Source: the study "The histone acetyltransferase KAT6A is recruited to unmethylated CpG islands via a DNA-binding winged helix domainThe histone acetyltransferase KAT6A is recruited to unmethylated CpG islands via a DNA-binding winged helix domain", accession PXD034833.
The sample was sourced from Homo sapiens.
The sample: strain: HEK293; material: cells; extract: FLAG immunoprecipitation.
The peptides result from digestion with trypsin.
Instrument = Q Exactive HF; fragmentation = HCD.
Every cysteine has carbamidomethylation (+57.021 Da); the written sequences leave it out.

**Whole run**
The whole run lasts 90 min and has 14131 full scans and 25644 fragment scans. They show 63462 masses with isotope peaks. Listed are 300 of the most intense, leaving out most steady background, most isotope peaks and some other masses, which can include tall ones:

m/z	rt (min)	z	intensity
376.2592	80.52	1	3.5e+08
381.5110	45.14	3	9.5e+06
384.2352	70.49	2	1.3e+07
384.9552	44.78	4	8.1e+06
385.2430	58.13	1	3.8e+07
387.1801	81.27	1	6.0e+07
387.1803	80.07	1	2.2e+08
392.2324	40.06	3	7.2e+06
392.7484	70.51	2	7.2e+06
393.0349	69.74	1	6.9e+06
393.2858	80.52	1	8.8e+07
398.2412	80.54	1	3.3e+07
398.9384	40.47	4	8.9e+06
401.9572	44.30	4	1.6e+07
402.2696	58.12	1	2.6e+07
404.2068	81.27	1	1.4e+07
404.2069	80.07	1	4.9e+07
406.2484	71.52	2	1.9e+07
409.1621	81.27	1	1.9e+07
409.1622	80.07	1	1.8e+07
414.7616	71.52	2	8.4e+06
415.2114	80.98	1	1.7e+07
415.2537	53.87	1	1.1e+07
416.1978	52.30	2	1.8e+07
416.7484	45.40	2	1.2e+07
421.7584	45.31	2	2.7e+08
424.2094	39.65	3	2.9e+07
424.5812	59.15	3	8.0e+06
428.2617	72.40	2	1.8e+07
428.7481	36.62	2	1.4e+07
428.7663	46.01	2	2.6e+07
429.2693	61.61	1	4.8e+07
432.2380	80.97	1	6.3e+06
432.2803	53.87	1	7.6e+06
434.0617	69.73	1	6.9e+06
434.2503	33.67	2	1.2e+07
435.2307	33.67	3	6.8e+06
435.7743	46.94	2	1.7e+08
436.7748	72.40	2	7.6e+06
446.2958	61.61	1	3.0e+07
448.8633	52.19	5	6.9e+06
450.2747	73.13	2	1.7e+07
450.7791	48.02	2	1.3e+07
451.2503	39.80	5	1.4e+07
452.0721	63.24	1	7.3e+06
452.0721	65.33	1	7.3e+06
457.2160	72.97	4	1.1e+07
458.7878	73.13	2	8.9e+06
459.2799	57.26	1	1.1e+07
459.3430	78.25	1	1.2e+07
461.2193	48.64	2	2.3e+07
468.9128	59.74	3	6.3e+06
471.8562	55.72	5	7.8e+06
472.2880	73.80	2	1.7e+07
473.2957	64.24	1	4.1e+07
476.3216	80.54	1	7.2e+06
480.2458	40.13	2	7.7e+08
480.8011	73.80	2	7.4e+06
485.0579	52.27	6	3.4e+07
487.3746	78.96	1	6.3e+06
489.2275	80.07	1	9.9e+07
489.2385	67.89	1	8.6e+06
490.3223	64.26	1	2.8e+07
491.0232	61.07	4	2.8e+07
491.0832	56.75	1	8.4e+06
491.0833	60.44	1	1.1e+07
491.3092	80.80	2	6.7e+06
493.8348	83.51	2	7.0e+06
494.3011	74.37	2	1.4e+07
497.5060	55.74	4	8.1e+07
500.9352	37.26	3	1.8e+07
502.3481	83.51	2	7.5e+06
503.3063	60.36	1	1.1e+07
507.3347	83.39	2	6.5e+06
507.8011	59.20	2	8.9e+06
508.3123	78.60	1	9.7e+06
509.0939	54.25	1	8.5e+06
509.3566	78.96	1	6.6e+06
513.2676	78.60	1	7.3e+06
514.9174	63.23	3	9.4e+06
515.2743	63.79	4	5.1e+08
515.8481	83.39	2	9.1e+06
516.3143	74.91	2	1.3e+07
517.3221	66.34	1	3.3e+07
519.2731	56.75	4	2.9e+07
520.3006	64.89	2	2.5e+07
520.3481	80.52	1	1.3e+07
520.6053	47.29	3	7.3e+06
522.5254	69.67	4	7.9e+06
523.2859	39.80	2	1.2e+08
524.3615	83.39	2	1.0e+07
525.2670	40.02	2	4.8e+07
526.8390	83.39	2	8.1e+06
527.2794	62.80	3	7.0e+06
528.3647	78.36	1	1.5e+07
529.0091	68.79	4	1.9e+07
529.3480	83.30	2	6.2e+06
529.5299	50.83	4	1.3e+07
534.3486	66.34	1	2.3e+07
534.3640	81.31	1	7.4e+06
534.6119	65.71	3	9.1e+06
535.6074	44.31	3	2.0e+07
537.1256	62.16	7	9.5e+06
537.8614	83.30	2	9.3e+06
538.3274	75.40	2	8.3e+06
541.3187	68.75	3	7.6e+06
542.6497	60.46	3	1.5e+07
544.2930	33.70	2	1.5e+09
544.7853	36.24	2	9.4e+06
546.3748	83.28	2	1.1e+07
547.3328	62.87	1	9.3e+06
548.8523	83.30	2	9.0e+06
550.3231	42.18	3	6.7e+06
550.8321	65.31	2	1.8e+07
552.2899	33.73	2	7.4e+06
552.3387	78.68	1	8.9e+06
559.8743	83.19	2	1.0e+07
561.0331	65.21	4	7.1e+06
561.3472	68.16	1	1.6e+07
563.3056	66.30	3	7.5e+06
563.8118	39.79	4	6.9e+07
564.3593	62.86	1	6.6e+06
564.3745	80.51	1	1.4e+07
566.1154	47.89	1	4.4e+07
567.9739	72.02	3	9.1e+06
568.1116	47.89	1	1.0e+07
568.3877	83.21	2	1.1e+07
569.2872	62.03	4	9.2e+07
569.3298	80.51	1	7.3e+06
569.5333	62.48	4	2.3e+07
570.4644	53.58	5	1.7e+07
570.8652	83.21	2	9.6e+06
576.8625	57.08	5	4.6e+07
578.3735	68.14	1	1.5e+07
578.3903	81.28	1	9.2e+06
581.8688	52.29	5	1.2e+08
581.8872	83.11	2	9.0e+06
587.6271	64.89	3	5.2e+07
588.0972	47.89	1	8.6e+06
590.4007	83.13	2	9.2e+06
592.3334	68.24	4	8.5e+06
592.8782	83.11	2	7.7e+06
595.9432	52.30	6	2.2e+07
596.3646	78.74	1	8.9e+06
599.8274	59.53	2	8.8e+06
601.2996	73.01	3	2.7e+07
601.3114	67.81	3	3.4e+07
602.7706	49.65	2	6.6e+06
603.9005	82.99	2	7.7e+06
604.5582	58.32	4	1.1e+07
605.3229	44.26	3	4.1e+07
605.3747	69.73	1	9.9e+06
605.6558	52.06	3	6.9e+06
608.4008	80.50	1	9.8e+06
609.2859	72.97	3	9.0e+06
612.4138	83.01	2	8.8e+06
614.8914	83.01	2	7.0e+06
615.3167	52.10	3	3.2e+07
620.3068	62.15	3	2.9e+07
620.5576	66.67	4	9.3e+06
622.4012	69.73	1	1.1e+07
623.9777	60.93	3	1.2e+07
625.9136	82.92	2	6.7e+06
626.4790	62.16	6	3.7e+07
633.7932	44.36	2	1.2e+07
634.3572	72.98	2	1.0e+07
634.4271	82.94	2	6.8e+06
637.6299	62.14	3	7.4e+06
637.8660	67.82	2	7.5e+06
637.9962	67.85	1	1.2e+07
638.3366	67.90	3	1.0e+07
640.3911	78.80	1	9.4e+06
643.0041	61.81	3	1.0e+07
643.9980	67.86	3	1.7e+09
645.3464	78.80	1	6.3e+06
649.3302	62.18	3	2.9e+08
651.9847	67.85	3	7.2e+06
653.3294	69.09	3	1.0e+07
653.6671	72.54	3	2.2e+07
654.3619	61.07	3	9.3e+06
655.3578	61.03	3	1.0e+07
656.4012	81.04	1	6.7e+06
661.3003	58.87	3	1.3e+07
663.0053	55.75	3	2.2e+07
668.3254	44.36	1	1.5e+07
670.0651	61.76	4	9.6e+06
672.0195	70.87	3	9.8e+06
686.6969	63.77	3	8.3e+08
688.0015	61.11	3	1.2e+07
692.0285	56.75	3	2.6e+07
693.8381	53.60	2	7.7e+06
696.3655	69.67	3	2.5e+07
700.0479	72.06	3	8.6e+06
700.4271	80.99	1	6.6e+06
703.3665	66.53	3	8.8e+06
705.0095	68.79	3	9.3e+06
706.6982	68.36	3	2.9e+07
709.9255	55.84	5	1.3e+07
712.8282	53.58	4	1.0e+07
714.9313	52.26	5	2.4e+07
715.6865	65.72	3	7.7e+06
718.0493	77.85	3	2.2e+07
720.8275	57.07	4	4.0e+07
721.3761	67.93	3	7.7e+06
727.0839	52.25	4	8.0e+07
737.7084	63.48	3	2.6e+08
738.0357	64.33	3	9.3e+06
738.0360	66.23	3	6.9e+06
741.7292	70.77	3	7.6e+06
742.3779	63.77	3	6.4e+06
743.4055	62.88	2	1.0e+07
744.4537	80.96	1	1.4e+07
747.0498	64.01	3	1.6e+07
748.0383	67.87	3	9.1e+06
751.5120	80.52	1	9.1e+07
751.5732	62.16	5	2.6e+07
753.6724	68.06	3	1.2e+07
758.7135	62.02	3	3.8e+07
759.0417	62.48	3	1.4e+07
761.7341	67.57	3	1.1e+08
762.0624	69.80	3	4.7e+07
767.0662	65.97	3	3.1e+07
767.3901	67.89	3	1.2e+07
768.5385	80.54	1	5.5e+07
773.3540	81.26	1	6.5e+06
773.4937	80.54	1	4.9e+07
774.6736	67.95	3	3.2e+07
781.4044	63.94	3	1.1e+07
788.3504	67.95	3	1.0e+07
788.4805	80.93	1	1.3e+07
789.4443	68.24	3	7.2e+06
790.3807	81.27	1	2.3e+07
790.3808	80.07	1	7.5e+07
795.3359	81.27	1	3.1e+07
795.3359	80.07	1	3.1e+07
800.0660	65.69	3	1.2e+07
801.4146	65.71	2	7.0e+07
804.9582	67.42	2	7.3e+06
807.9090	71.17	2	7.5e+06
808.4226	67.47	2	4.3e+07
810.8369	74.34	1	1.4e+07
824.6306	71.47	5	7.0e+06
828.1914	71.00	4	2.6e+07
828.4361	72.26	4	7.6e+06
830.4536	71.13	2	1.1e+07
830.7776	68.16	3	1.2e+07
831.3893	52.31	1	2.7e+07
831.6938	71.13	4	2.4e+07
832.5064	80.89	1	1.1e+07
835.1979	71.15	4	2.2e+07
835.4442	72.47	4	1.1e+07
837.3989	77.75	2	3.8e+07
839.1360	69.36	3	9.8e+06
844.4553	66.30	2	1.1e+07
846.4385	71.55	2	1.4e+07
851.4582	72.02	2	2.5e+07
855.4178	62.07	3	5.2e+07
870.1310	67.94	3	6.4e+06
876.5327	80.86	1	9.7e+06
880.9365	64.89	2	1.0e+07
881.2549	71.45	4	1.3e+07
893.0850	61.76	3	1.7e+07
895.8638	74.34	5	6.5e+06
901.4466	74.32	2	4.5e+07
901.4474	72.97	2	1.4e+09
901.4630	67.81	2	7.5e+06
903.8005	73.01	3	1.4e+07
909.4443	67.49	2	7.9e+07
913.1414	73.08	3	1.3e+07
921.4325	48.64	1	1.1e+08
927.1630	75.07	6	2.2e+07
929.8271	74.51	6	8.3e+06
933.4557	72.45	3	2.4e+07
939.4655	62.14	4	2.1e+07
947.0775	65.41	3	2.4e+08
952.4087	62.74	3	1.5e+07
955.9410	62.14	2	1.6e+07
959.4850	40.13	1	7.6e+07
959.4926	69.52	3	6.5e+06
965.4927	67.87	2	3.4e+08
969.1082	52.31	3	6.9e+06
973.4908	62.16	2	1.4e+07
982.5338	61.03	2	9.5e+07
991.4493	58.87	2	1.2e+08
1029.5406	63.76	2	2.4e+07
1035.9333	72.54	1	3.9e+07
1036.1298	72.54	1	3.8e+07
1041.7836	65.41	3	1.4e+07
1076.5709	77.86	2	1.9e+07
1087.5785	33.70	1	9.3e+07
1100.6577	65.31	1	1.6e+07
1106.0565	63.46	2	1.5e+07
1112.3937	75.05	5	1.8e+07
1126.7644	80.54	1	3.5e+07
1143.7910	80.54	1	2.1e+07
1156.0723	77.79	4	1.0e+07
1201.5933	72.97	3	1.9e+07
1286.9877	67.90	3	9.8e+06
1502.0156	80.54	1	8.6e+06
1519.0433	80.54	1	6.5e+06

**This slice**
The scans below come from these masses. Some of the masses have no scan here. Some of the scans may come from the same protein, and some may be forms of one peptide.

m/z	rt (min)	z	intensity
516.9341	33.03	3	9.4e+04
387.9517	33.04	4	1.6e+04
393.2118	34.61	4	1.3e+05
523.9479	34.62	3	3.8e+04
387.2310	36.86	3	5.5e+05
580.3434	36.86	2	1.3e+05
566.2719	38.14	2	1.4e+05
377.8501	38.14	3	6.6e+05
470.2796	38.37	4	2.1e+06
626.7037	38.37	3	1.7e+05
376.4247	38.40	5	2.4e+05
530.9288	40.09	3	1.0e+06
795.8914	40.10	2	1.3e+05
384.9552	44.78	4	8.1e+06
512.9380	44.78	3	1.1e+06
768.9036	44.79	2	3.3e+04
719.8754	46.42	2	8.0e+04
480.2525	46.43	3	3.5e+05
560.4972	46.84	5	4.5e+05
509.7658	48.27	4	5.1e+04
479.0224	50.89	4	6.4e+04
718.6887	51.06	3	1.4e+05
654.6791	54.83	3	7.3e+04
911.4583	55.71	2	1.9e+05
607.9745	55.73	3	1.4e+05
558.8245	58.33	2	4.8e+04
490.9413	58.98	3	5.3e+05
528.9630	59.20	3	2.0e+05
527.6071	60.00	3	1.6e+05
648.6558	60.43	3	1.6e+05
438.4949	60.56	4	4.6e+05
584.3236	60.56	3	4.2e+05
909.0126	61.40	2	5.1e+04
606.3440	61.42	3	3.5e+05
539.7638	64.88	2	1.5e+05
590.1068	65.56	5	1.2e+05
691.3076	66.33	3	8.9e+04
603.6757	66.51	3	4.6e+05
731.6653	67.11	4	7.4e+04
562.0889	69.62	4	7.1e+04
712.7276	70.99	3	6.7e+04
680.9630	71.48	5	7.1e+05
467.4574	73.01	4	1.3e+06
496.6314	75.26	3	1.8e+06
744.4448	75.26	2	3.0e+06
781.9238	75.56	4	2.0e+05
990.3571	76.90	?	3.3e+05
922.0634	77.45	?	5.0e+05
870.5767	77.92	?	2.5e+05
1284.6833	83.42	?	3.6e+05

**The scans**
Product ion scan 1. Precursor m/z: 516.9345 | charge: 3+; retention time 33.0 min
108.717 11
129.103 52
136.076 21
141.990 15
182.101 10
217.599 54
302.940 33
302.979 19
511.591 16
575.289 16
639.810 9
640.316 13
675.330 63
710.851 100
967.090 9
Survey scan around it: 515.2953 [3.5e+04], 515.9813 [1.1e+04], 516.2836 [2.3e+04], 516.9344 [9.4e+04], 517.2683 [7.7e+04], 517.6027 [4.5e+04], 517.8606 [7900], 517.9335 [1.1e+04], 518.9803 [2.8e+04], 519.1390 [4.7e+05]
Potential peptides:
* KAAEFNSNLNRER: fairly high, 90%
Ions assigned: y9++ at 575.289, y10++ at 639.810, y10++ 13C at 640.316, y11++ at 675.330, y12++ at 710.851

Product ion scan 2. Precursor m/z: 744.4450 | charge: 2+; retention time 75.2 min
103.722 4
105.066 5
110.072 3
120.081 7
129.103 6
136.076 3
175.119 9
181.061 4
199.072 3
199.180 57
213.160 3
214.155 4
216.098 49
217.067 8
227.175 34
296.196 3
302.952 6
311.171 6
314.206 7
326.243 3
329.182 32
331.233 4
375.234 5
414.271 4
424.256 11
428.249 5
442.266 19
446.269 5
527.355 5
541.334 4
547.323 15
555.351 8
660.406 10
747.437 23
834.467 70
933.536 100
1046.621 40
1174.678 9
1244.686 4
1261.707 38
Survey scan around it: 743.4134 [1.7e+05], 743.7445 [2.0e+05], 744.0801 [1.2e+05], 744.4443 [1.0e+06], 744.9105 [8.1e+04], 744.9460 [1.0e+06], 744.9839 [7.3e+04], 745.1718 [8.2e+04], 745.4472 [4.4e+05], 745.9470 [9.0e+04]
Potential peptides:
* LISQIVSSITASLR: high, 99%
Ions assigned: y1 at 175.119, a2 at 199.180, internal-IV at 213.160, internal-SQ at 216.098, b2 at 227.175, b3-H2O at 296.196, internal-ISQ-H2O at 311.171, b3 at 314.206, internal-ISQ at 329.182, y3 at 375.234, a4 at 414.271, b4-H2O at 424.256, internal-SQIV at 428.249, b4 at 442.266, y4 at 446.269, a5 at 527.355, y5 at 547.323, b5 at 555.351, y6 at 660.406, y7 at 747.437, y8 at 834.467, y9 at 933.536, y10 at 1046.621, y11 at 1174.678, y12-NH3 at 1244.686, y12 at 1261.707

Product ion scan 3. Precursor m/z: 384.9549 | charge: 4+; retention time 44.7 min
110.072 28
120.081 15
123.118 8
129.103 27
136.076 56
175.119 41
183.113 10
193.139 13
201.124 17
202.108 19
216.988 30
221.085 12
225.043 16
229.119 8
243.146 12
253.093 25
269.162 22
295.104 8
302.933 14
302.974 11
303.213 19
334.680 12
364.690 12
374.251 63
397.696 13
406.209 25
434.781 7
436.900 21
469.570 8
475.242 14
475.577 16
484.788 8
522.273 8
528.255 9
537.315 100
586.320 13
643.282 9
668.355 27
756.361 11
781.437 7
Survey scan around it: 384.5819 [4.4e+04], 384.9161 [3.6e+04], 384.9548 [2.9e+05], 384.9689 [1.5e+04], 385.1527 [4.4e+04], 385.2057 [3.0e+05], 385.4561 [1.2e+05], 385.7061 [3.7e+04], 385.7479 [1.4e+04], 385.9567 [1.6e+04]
Potential peptides:
* LDHKFDLMYAKR: high, 99%
Ions assigned: H immonium at 110.072, F immonium at 120.081, Y immonium at 136.076, y1 at 175.119, a2 at 201.124, b2 at 229.119, internal-DH at 253.093, y4++ at 269.162, y2 at 303.213, y5++ at 334.680, y3 at 374.251, y10+++ at 436.900, y11+++ at 475.242, y11+++ 13C at 475.577, y8++ at 522.273, internal-DHKF at 528.255, y4 at 537.315, y9++ at 586.320, y5 at 668.355, b6 at 756.361, y6 at 781.437

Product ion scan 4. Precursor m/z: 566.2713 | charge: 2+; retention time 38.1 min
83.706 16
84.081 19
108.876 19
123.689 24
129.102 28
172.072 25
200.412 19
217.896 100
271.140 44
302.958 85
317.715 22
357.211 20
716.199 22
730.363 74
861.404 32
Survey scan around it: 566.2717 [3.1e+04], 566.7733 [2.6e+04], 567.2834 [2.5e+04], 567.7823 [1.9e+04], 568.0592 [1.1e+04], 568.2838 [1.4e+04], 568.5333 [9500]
Potential peptides:
* NGVMPSHFSR: fairly high, 90%
Ions assigned: b2 at 172.072, b3 at 271.140, y6 at 730.363, y7 at 861.404

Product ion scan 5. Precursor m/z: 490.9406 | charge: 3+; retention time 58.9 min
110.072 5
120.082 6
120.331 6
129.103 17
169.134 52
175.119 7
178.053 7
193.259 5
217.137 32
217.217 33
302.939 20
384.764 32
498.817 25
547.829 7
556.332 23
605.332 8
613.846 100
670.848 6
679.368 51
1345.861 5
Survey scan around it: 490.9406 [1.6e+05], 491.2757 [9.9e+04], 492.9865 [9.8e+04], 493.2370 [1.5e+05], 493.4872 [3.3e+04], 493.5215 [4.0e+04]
Potential peptides:
* LMDDLDKVLRPR: high, 99%
Ions assigned: y1 at 175.119, a2 at 217.137, y6++ at 384.764, y8++ at 498.817, y9++ at 556.332, y10-NH3++ at 605.332, y10++ at 613.846, y11-NH3++ at 670.848, y11++ at 679.368

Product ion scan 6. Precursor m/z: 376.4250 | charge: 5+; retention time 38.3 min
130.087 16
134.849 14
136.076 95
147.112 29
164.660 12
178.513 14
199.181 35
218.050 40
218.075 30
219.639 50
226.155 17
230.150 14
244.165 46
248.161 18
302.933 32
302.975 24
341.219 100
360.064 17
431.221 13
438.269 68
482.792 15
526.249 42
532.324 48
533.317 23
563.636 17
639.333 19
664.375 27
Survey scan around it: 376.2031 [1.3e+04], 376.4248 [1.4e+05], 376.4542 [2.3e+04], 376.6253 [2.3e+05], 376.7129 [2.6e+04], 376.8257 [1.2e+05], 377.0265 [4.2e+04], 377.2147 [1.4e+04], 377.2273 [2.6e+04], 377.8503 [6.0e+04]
Potential peptides:
* TKGRPKAPQVYTIPPPK: high, 99%
Ions assigned: y1-NH3 at 130.087, Y immonium at 136.076, y1 at 147.112, y4++ at 219.639, y2-H2O at 226.155, b2 at 230.150, y2 at 244.165, y3 at 341.219, y4 at 438.269, b9++ at 482.792, b10++ at 532.324, b12++ at 664.375

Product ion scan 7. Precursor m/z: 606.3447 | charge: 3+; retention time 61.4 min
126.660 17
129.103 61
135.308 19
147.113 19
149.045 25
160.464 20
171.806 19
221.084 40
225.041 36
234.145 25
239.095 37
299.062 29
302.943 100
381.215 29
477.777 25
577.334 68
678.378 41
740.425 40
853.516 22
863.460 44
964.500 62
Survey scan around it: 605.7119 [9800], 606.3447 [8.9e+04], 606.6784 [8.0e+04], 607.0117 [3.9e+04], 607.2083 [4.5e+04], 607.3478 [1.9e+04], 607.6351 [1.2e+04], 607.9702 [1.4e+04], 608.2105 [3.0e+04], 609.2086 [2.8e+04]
Potential peptides:
* AAKVLEQLTGQTPVFSK: high, 99%
Ions assigned: y1-H2O at 129.103, y1 at 147.113, y2 at 234.145, y3 at 381.215, b9++ at 477.777, y5 at 577.334, y6 at 678.378, b7 at 740.425, b8 at 853.516, y8 at 863.460, y9 at 964.500

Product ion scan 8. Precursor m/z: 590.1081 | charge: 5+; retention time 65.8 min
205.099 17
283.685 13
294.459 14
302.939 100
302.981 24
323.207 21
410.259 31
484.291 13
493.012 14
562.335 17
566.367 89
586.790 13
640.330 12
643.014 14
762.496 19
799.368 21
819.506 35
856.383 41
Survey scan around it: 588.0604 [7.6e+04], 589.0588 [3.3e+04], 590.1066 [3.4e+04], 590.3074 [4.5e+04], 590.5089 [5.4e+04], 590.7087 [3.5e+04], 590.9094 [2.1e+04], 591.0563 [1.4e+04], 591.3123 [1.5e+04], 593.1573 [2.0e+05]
Potential peptides:
* GPHFNPSAIHNFYDNIGFVGPVPPKPK: low, 60%
Ions assigned: internal-GF at 205.099, y5++ at 283.685, internal-PPK at 323.207, y8++ at 410.259, y5 at 566.367, b11++ at 586.790, y7 at 762.496, b14++ at 799.368, y8 at 819.506, b15++ at 856.383

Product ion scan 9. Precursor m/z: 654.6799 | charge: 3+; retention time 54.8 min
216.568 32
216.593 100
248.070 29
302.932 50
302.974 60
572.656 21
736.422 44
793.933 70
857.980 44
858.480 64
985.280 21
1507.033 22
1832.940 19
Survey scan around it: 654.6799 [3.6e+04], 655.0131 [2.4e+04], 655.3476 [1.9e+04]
Potential peptides:
* SCKDETFLLQAPLQRR: low, 60%
Ions assigned: b2 at 248.070, y12++ at 736.422, y13++ at 793.933, y14++ at 857.980, y14++ 13C at 858.480

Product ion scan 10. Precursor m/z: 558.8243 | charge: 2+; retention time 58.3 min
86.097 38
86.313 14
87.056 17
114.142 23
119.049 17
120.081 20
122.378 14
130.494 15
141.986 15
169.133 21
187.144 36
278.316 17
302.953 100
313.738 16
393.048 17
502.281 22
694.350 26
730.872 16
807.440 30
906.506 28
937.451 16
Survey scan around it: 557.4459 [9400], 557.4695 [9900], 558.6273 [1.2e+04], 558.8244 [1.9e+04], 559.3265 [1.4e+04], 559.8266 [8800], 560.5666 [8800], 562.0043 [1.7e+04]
Potential peptides:
* LPVLYQVER: high, 99%
Ions assigned: L/I immonium at 86.097, y8++ at 502.281, y5 at 694.350, y6 at 807.440, y7 at 906.506

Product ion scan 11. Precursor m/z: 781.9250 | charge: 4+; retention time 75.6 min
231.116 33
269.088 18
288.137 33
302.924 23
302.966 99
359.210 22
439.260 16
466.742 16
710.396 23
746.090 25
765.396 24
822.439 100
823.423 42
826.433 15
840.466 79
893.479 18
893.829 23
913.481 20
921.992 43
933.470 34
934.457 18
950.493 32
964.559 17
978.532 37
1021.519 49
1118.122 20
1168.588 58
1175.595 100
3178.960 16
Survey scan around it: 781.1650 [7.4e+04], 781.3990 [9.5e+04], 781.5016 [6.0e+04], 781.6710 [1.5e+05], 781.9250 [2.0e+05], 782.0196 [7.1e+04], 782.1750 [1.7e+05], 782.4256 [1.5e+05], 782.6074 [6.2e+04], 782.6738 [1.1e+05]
Potential peptides:
* KKIPDATPLLDASSLEYLFAQGQYDLVK picked at isotope +1: low, 60%
Ions assigned: y8-H2O++ at 466.742, b14-H2O++ at 710.396, y7 at 822.439, b16++ at 840.466, b17-NH3++ at 913.481, b17++ at 921.992, y8-NH3 at 933.470, y8 at 950.493, b18++ at 978.532, y9 at 1021.519, y10 at 1168.588

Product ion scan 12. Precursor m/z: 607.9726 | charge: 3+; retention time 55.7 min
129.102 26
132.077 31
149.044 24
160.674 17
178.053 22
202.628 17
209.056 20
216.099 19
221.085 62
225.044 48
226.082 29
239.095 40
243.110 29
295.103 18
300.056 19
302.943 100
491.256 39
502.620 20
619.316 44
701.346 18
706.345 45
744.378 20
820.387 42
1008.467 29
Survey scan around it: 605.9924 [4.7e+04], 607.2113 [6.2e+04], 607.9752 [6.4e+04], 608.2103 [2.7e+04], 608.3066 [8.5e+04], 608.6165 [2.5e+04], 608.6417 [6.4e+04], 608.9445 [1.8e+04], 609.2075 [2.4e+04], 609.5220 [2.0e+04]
Potential peptides:
* NQPTLFISTNSGASAASR: fairly high, 90%
Ions assigned: internal-SGA at 216.099, b2-NH3 at 226.082, b2 at 243.110, y5 at 491.256, y7 at 619.316, y8 at 706.345, y9 at 820.387, y11 at 1008.467

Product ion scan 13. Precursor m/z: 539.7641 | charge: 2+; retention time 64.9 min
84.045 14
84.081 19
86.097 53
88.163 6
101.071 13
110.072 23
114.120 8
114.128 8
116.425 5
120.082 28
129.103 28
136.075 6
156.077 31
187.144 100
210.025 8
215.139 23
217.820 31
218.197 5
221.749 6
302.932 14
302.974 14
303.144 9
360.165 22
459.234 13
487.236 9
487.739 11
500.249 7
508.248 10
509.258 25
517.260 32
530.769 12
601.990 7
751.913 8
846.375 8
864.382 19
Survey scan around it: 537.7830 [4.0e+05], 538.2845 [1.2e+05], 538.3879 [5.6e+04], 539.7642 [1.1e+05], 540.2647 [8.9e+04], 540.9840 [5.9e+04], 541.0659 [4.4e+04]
Potential peptides:
* TLEEFVGFH: high, 99%
Ions assigned: E-H2O immonium at 84.045, L/I immonium at 86.097, H immonium at 110.072, F immonium at 120.082, y1 at 156.077, a2 at 187.144, b2 at 215.139, y2 at 303.144, y3 at 360.165, y4 at 459.234, y7-H2O at 846.375, y7 at 864.382

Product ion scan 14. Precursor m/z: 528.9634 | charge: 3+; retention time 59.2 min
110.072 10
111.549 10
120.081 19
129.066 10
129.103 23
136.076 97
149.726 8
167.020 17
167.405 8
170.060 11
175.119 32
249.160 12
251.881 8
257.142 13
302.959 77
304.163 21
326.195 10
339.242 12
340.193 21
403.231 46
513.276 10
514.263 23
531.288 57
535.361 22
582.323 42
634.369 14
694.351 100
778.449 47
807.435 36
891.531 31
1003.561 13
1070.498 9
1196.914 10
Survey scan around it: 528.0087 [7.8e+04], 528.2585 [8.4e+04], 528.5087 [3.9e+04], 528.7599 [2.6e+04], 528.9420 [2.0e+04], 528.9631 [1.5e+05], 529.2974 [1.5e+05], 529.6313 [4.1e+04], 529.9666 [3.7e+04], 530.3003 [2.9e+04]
Potential peptides:
* AGDPKLPVLYQVER: high, 99%
Ions assigned: b2 at 129.066, Y immonium at 136.076, y1 at 175.119, y4-H2O++ at 257.142, y2 at 304.163, internal-PKL at 339.242, b7++ at 340.193, y3 at 403.231, y4-H2O at 513.276, y4-NH3 at 514.263, y4 at 531.288, internal-PKLPV at 535.361, b6 at 582.323, y5 at 694.351, b8 at 778.449, y6 at 807.435, b9 at 891.531, y8 at 1003.561

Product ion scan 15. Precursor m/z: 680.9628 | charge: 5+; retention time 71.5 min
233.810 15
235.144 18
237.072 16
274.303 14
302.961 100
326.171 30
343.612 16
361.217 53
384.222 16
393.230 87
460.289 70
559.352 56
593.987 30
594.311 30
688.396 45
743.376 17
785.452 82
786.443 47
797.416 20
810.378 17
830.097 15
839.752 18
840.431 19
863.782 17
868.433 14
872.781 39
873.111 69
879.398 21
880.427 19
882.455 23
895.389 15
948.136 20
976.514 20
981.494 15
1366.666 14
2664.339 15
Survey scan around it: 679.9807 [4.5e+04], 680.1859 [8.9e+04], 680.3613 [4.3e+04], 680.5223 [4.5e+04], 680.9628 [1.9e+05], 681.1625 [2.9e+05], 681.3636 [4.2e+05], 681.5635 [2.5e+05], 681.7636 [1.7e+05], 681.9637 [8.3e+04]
Potential peptides:
* (ac)-AQGSHQIDFQVLHDLRQKFPEVPEVVVSR: fairly high, 90%
Ions assigned: internal-PEV at 326.171, y3 at 361.217, y7-H2O++ at 384.222, y7++ at 393.230, y4 at 460.289, y5 at 559.352, y6 at 688.396, b13-H2O++ at 743.376, y7 at 785.452, b21+++ at 839.752, b22+++ at 872.781, b22+++ 13C at 873.111, b8 at 879.398, b24+++ at 948.136, b12 at 1366.666

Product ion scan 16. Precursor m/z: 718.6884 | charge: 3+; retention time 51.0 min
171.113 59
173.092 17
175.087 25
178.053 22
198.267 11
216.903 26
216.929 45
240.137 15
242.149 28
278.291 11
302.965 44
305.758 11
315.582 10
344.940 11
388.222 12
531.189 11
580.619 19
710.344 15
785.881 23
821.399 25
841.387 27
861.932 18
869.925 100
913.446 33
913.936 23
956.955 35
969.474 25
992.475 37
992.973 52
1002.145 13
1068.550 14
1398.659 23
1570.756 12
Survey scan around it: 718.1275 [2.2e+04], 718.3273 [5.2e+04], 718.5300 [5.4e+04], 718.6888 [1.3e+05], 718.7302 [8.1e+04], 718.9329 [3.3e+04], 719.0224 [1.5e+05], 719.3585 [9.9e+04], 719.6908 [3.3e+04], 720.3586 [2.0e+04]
Potential peptides:
* AVASSPAATNSEVKMTSFAER: high, 99%
Ions assigned: b2 at 171.113, internal-AT at 173.092, b3 at 242.149, y6 at 710.344, y14++ at 785.881, y15++ at 821.399, y7 at 841.387, y16++ at 869.925, y17++ at 913.446, y18++ at 956.955, y8 at 969.474, y19++ at 992.475, y19++ 13C at 992.973, y9 at 1068.550, y12 at 1398.659, y14 at 1570.756

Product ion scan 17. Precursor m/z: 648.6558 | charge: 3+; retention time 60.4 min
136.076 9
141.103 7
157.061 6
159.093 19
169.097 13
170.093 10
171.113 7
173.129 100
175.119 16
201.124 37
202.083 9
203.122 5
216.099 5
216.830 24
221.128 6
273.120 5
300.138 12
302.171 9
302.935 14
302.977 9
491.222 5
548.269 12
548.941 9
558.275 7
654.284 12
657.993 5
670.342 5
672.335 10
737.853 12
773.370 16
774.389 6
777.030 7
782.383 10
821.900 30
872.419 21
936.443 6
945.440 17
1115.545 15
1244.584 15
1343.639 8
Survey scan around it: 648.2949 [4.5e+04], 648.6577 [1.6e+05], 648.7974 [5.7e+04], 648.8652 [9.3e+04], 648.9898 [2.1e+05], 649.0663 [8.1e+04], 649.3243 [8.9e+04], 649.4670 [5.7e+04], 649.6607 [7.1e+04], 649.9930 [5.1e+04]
Potential peptides:
* TVTPAMVEGIYKYNSDR: high, 99%
Ions assigned: Y immonium at 136.076, internal-PA-CO at 141.103, internal-PA at 169.097, internal-GI at 171.113, a2 at 173.129, y1 at 175.119, b2 at 201.124, internal-NS at 202.083, y2-NH3 at 273.120, internal-PAM at 300.138, b3 at 302.171, y4 at 491.222, y14+++ at 548.269, y9++ at 558.275, y5 at 654.284, y11++ at 672.335, y12++ at 737.853, y13++ at 773.370, y6 at 782.383, y14++ at 821.900, y15++ at 872.419, y7 at 945.440, y9 at 1115.545, y10 at 1244.584, y11 at 1343.639

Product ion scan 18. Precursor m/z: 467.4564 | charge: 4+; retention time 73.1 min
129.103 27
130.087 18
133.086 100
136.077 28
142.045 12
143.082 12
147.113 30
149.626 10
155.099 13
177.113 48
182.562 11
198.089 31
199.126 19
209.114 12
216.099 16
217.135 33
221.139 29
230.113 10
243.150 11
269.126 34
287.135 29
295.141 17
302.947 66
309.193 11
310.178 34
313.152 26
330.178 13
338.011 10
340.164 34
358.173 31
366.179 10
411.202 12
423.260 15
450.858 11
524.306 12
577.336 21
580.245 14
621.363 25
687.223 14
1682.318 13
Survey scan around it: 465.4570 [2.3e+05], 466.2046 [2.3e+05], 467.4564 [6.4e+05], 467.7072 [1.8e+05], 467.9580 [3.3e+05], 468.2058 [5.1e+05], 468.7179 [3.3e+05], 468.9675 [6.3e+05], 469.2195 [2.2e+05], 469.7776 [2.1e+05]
Potential peptides: none found

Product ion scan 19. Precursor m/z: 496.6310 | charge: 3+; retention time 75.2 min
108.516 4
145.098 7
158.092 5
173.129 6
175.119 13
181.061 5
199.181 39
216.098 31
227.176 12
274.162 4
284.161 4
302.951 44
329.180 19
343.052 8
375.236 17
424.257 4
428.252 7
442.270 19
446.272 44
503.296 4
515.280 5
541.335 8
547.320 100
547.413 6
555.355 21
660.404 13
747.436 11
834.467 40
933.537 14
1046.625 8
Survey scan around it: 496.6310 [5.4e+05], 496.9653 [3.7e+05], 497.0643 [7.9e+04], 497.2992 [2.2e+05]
Same neutral mass as scan 2, at another charge and at about the same time. Recurring here: scan 2's y3, y4, y5, y6, y7, y8, y9 and y10.
Potential peptides:
* LISQIVSSITASLR: high, 99%
Ions assigned: y1-NH3 at 158.092, y1 at 175.119, a2 at 199.181, internal-SQ at 216.098, b2 at 227.176, y5++ at 274.162, internal-ISQ at 329.180, y3 at 375.236, b4-H2O at 424.257, internal-SQIV at 428.252, b4 at 442.270, y4 at 446.272, y5 at 547.320, b5 at 555.355, y6 at 660.404, y7 at 747.436, y8 at 834.467, y9 at 933.537, y10 at 1046.625

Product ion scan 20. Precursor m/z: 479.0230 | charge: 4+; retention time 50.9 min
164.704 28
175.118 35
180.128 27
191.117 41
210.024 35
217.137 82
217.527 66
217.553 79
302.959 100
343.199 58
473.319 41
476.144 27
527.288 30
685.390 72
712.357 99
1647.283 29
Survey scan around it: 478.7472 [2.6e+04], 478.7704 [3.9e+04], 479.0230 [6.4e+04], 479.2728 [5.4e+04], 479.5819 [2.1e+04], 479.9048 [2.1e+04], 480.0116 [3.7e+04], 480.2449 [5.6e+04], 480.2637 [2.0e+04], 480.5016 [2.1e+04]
Potential peptides:
* FAGASIKIAPAEAPDAKVR picked at isotope +1: low, 60%
Ions assigned: y1 at 175.118, a2 at 191.117, y6++ at 343.199, y4 at 473.319, y10++ at 527.288, y6 at 685.390

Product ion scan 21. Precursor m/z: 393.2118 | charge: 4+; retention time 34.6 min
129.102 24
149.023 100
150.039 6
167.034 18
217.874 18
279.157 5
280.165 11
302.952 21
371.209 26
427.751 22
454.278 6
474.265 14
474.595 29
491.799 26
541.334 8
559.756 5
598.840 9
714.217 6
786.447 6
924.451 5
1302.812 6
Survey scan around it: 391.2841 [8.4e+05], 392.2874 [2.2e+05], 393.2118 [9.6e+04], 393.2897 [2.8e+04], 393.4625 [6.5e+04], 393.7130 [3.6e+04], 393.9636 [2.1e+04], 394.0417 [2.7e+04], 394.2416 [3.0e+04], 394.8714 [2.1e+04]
Potential peptides:
* MQNDVKLPQGQRR: fairly high, 90%
Ions assigned: y6++ at 371.209, y7++ at 427.751, y8++ at 491.799, y9++ at 541.334

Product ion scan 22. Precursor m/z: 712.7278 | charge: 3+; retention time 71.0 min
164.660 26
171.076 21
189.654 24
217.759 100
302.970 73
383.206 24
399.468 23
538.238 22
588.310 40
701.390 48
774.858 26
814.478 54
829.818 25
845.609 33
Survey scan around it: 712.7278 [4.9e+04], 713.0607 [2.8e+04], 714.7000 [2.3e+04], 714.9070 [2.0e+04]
Potential peptides:
* TLGPINVNVGPQMIISTPQR picked at isotope +1: low, 60%
Ions assigned: y3-NH3 at 383.206, y5 at 588.310, y6 at 701.390, y7 at 814.478

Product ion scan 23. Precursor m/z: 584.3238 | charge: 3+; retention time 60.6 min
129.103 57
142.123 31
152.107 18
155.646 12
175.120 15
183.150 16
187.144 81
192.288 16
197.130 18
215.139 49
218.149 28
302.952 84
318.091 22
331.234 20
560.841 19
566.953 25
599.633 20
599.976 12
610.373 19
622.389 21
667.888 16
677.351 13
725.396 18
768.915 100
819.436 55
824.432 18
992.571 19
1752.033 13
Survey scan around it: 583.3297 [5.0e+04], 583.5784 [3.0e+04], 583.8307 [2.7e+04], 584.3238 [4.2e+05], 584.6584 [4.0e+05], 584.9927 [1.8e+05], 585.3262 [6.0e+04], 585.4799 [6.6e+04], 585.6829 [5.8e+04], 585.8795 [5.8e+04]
Potential peptides:
* LTSDDVKEQIYKLAK: high, 99%
Ions assigned: y1-H2O at 129.103, a2 at 187.144, b2-H2O at 197.130, b2 at 215.139, y2 at 218.149, internal-SDD at 318.091, y3 at 331.234, y9++ at 560.841, y10++ at 610.373, y5 at 622.389, y11++ at 667.888, y12++ at 725.396, y13++ at 768.915, y14++ at 819.436, y8 at 992.571

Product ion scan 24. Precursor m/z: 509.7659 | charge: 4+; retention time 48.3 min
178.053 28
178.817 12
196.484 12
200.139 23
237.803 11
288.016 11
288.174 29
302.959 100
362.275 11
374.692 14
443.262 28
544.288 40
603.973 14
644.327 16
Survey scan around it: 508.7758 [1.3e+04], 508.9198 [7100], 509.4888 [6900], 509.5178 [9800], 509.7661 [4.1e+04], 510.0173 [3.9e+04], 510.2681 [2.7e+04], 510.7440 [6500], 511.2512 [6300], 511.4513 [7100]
Potential peptides:
* NLLHDNELSDLKEDKPR: low, 60%
Ions assigned: a2 at 200.139, y7++ at 443.262, y9++ at 544.288, y5 at 644.327

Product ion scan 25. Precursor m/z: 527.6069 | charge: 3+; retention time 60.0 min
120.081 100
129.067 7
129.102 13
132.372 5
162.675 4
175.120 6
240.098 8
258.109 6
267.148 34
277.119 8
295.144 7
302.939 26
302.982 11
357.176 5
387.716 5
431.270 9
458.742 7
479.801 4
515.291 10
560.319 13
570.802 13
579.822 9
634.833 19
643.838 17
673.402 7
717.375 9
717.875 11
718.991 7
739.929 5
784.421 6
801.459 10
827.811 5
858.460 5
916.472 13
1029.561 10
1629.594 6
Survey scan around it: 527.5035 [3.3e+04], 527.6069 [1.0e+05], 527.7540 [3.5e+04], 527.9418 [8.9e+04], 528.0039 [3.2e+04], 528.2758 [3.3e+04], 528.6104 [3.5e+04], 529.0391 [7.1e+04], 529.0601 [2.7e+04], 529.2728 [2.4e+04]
Potential peptides:
* FFEQLDQIEKQR: high, 99%
Ions assigned: F immonium at 120.081, y1 at 175.120, internal-EQ-H2O at 240.098, internal-EQ at 258.109, a2 at 267.148, internal-FE at 277.119, b2 at 295.144, internal-QLD at 357.176, y3 at 431.270, y7++ at 458.742, y8++ at 515.291, y4 at 560.319, y9-NH3++ at 570.802, y10-H2O++ at 634.833, y10++ at 643.838, y5 at 673.402, y11++ at 717.375, y11++ 13C at 717.875, y6-NH3 at 784.421, y6 at 801.459, y7 at 916.472, y8 at 1029.561

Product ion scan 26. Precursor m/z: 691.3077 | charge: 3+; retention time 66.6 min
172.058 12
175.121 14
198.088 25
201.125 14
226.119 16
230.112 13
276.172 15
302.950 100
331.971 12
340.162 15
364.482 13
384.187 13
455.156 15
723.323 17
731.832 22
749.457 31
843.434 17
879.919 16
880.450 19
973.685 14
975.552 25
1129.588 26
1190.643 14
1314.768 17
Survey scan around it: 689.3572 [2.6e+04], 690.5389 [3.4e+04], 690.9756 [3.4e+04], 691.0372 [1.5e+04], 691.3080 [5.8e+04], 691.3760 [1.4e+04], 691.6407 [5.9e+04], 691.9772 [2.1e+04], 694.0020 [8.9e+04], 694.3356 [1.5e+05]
Potential peptides: none found

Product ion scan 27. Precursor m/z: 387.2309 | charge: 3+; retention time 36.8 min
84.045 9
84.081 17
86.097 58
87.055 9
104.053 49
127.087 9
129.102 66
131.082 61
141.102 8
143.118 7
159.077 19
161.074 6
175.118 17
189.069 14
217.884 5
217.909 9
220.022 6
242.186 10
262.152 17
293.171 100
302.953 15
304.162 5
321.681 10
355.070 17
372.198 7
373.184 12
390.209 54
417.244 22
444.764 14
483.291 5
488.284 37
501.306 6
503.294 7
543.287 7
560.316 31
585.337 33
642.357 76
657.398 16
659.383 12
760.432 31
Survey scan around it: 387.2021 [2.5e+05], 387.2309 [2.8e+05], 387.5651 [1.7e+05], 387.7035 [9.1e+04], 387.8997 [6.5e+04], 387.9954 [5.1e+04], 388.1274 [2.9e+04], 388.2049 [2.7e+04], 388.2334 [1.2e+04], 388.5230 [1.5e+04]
Potential peptides:
* SAIKTVGLQSR: high, 99%
Ions assigned: Q-NH3 immonium at 84.045, K-NH3 immonium at 84.081, L/I immonium at 86.097, a2 at 131.082, b2 at 159.077, y1 at 175.118, internal-IK at 242.186, y2 at 262.152, y6-NH3++ at 321.681, y3-H2O at 372.198, y3-NH3 at 373.184, y3 at 390.209, y8++ at 444.764, b5-H2O at 483.291, b5 at 501.306, y4 at 503.294, y5-NH3 at 543.287, y5 at 560.316, y6-NH3 at 642.357, b7 at 657.398, y6 at 659.383, y7 at 760.432

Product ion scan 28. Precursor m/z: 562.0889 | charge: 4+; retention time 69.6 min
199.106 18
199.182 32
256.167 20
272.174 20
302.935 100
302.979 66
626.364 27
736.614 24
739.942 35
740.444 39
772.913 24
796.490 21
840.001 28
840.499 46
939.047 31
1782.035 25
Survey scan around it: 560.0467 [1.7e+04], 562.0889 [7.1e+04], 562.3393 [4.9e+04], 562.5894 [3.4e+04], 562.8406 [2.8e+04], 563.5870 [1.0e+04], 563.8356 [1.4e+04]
Potential peptides:
* AAILPTSIFLTNKKGFPVLSK: fairly high, 90%
Ions assigned: b3 at 256.167, y5++ at 272.174, y17+++ at 626.364, y13++ at 739.942, y13++ 13C at 740.444, y14++ at 796.490, y15++ at 840.001, y15++ 13C at 840.499, y17++ at 939.047, b17-H2O at 1782.035

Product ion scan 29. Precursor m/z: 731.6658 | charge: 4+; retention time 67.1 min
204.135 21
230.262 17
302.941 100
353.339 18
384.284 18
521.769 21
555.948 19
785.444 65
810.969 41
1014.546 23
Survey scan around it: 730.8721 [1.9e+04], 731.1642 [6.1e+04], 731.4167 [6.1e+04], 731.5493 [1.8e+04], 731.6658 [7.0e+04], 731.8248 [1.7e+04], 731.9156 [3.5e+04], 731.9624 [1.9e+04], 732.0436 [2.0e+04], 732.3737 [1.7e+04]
Potential peptides:
* TAGKTAATVTSALQPPVLSLTQPTQVGVGK picked at isotope +2: low, 60%
Ions assigned: y2 at 204.135, y8 at 785.444, y16++ at 810.969, y10 at 1014.546

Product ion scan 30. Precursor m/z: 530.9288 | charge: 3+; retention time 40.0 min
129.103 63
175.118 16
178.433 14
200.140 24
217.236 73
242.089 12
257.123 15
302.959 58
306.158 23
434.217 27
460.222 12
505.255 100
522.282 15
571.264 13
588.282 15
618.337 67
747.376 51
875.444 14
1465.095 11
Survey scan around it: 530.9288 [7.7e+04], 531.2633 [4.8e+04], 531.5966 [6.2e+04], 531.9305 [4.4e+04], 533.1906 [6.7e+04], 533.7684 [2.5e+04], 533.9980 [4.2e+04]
Potential peptides:
* AKEMQQQELAQMR: high, 99%
Ions assigned: y1 at 175.118, b2 at 200.140, internal-QQ at 257.123, y2 at 306.158, y3 at 434.217, b4 at 460.222, y4 at 505.255, b5 at 588.282, y5 at 618.337, y6 at 747.376, y7 at 875.444

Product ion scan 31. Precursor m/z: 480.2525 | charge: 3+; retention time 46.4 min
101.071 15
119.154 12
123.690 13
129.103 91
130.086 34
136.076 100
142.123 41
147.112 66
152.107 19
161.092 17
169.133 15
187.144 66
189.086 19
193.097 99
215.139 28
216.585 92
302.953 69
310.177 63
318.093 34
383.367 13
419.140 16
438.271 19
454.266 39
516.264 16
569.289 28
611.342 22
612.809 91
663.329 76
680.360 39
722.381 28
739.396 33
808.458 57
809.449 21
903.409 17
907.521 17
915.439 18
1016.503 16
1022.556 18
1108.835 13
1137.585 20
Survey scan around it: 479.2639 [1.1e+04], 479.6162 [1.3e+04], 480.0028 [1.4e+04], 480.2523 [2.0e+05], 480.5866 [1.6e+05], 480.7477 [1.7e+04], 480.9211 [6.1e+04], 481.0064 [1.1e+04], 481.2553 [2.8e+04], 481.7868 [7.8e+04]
Relative to scan 23, this peptide measures about 312.21 Da lighter. The peaks in common include that scan's b2. Shifted by that mass, divided by the ion's charge: scan 23's y5 to 310.177 (y2 here), y8 to 680.360 (y5 here), y10++ to 454.266 (y7++ here), y12++ to 569.289 (y9++ here), y13++ to 612.809 (y10++ here).
Potential peptides:
* LTSDDVKEQIYK: high, 99%
Ions assigned: Q immonium at 101.071, y1-H2O at 129.103, y1-NH3 at 130.086, Y immonium at 136.076, y1 at 147.112, internal-TS-CO at 161.092, a2 at 187.144, internal-TS at 189.086, b2 at 215.139, y2 at 310.177, internal-SDD at 318.093, internal-TSDD at 419.140, y7++ at 454.266, y9++ at 569.289, y10++ at 612.809, y11++ at 663.329, y5 at 680.360, y6 at 808.458, y7 at 907.521, b9 at 1016.503, y8 at 1022.556, y9 at 1137.585

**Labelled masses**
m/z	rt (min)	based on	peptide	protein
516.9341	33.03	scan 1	KAAEFNSNLNRER	PHF10
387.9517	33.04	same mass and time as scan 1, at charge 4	KAAEFNSNLNRER	PHF10
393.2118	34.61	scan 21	MQNDVKLPQGQRR	SLC25A10
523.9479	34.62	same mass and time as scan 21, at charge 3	MQNDVKLPQGQRR	SLC25A10
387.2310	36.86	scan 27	SAIKTVGLQSR	HSD17B12
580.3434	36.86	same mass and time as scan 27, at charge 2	SAIKTVGLQSR	HSD17B12
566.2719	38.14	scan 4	NGVMPSHFSR	RPS19
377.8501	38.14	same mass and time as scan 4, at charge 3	NGVMPSHFSR	RPS19
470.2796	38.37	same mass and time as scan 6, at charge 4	TKGRPKAPQVYTIPPPK	-
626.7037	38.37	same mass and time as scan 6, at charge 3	TKGRPKAPQVYTIPPPK	-
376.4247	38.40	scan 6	TKGRPKAPQVYTIPPPK	-
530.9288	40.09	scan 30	AKEMQQQELAQMR	TAF4
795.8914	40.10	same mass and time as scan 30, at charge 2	AKEMQQQELAQMR	TAF4
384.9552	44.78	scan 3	LDHKFDLMYAKR	TUBA1A (or a close relative)
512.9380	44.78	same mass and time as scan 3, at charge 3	LDHKFDLMYAKR	TUBA1A (or a close relative)
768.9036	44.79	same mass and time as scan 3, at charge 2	LDHKFDLMYAKR	TUBA1A (or a close relative)
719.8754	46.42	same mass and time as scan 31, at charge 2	LTSDDVKEQIYK	RPS13
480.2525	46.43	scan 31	LTSDDVKEQIYK	RPS13
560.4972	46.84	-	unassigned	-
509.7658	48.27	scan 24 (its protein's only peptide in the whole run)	NLLHDNELSDLKEDKPR (uncertain)	BARD1, if the peptide is right (rests on one peptide)
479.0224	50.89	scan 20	FAGASIKIAPAEAPDAKVR picked at isotope +1 (uncertain)	IGF2BP3, if the peptide is right
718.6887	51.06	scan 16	AVASSPAATNSEVKMTSFAER	CAMSAP3
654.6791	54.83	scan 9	SCKDETFLLQAPLQRR (uncertain)	TAF4, if the peptide is right
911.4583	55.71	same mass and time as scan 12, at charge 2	NQPTLFISTNSGASAASR	TAB2
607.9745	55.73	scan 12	NQPTLFISTNSGASAASR	TAB2
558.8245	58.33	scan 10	LPVLYQVER	ACOT8
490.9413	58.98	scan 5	LMDDLDKVLRPR	CAMSAP3
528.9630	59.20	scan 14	AGDPKLPVLYQVER	ACOT8
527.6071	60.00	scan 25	FFEQLDQIEKQR	TAF4
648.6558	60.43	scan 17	TVTPAMVEGIYKYNSDR	CAMSAP3
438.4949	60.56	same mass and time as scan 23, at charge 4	LTSDDVKEQIYKLAK	RPS13
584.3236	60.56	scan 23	LTSDDVKEQIYKLAK	RPS13
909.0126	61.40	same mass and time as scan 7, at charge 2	AAKVLEQLTGQTPVFSK	RPL11
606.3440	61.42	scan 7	AAKVLEQLTGQTPVFSK	RPL11
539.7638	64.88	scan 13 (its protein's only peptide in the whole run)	TLEEFVGFH	FEM1B (rests on one peptide)
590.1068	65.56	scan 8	GPHFNPSAIHNFYDNIGFVGPVPPKPK (uncertain)	TAB2, if the peptide is right
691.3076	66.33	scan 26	unassigned	-
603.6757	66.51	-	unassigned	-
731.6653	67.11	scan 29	TAGKTAATVTSALQPPVLSLTQPTQVGVGK picked at isotope +2 (uncertain)	TAF4, if the peptide is right
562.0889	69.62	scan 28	AAILPTSIFLTNKKGFPVLSK	PRMT5
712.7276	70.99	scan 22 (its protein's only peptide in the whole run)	TLGPINVNVGPQMIISTPQR picked at isotope +1 (uncertain)	TFDP2, if the peptide is right (rests on one peptide)
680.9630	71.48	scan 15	(ac)-AQGSHQIDFQVLHDLRQKFPEVPEVVVSR	TAB2
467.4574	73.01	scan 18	unassigned	-
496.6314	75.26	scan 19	LISQIVSSITASLR	TUBA1B (or a close relative)
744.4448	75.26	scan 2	LISQIVSSITASLR	TUBA1B (or a close relative)
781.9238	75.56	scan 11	KKIPDATPLLDASSLEYLFAQGQYDLVK picked at isotope +1 (uncertain)	JAK1, if the peptide is right
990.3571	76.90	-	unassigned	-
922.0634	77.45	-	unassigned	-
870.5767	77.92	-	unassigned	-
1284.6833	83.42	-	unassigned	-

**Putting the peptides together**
- Scans 5, 16 and 17: 3 peptides of Calmodulin-regulated spectrin-associated protein 3 (CAMSAP3, Q9P1Y5). These scans cover residues 550-570, 990-1001 and 1192-1208 of its 1249 residues.
- Scans 10 and 14: 2 peptides of Acyl-coenzyme A thioesterase 8 (ACOT8, O14734). These scans cover residues 87-100 of its 319 residues.
- Scans 12 and 15: 2 peptides of TGF-beta-activated kinase 1 and MAP3K7-binding protein 2 (TAB2, Q9NYJ8). These scans cover residues 2-30 and 403-420 of its 693 residues. Scan 8 may belong here too.
- Scans 23 and 31: 2 peptides of Small ribosomal subunit protein uS15 (RPS13, P62277). These scans cover residues 28-42 of its 151 residues.
- Scans 25 and 30: 2 peptides of Transcription initiation factor TFIID subunit 4 (TAF4, O00268). These scans cover residues 946-957 and 988-1000 of its 1085 residues. Scans 9 and 29 may belong here too.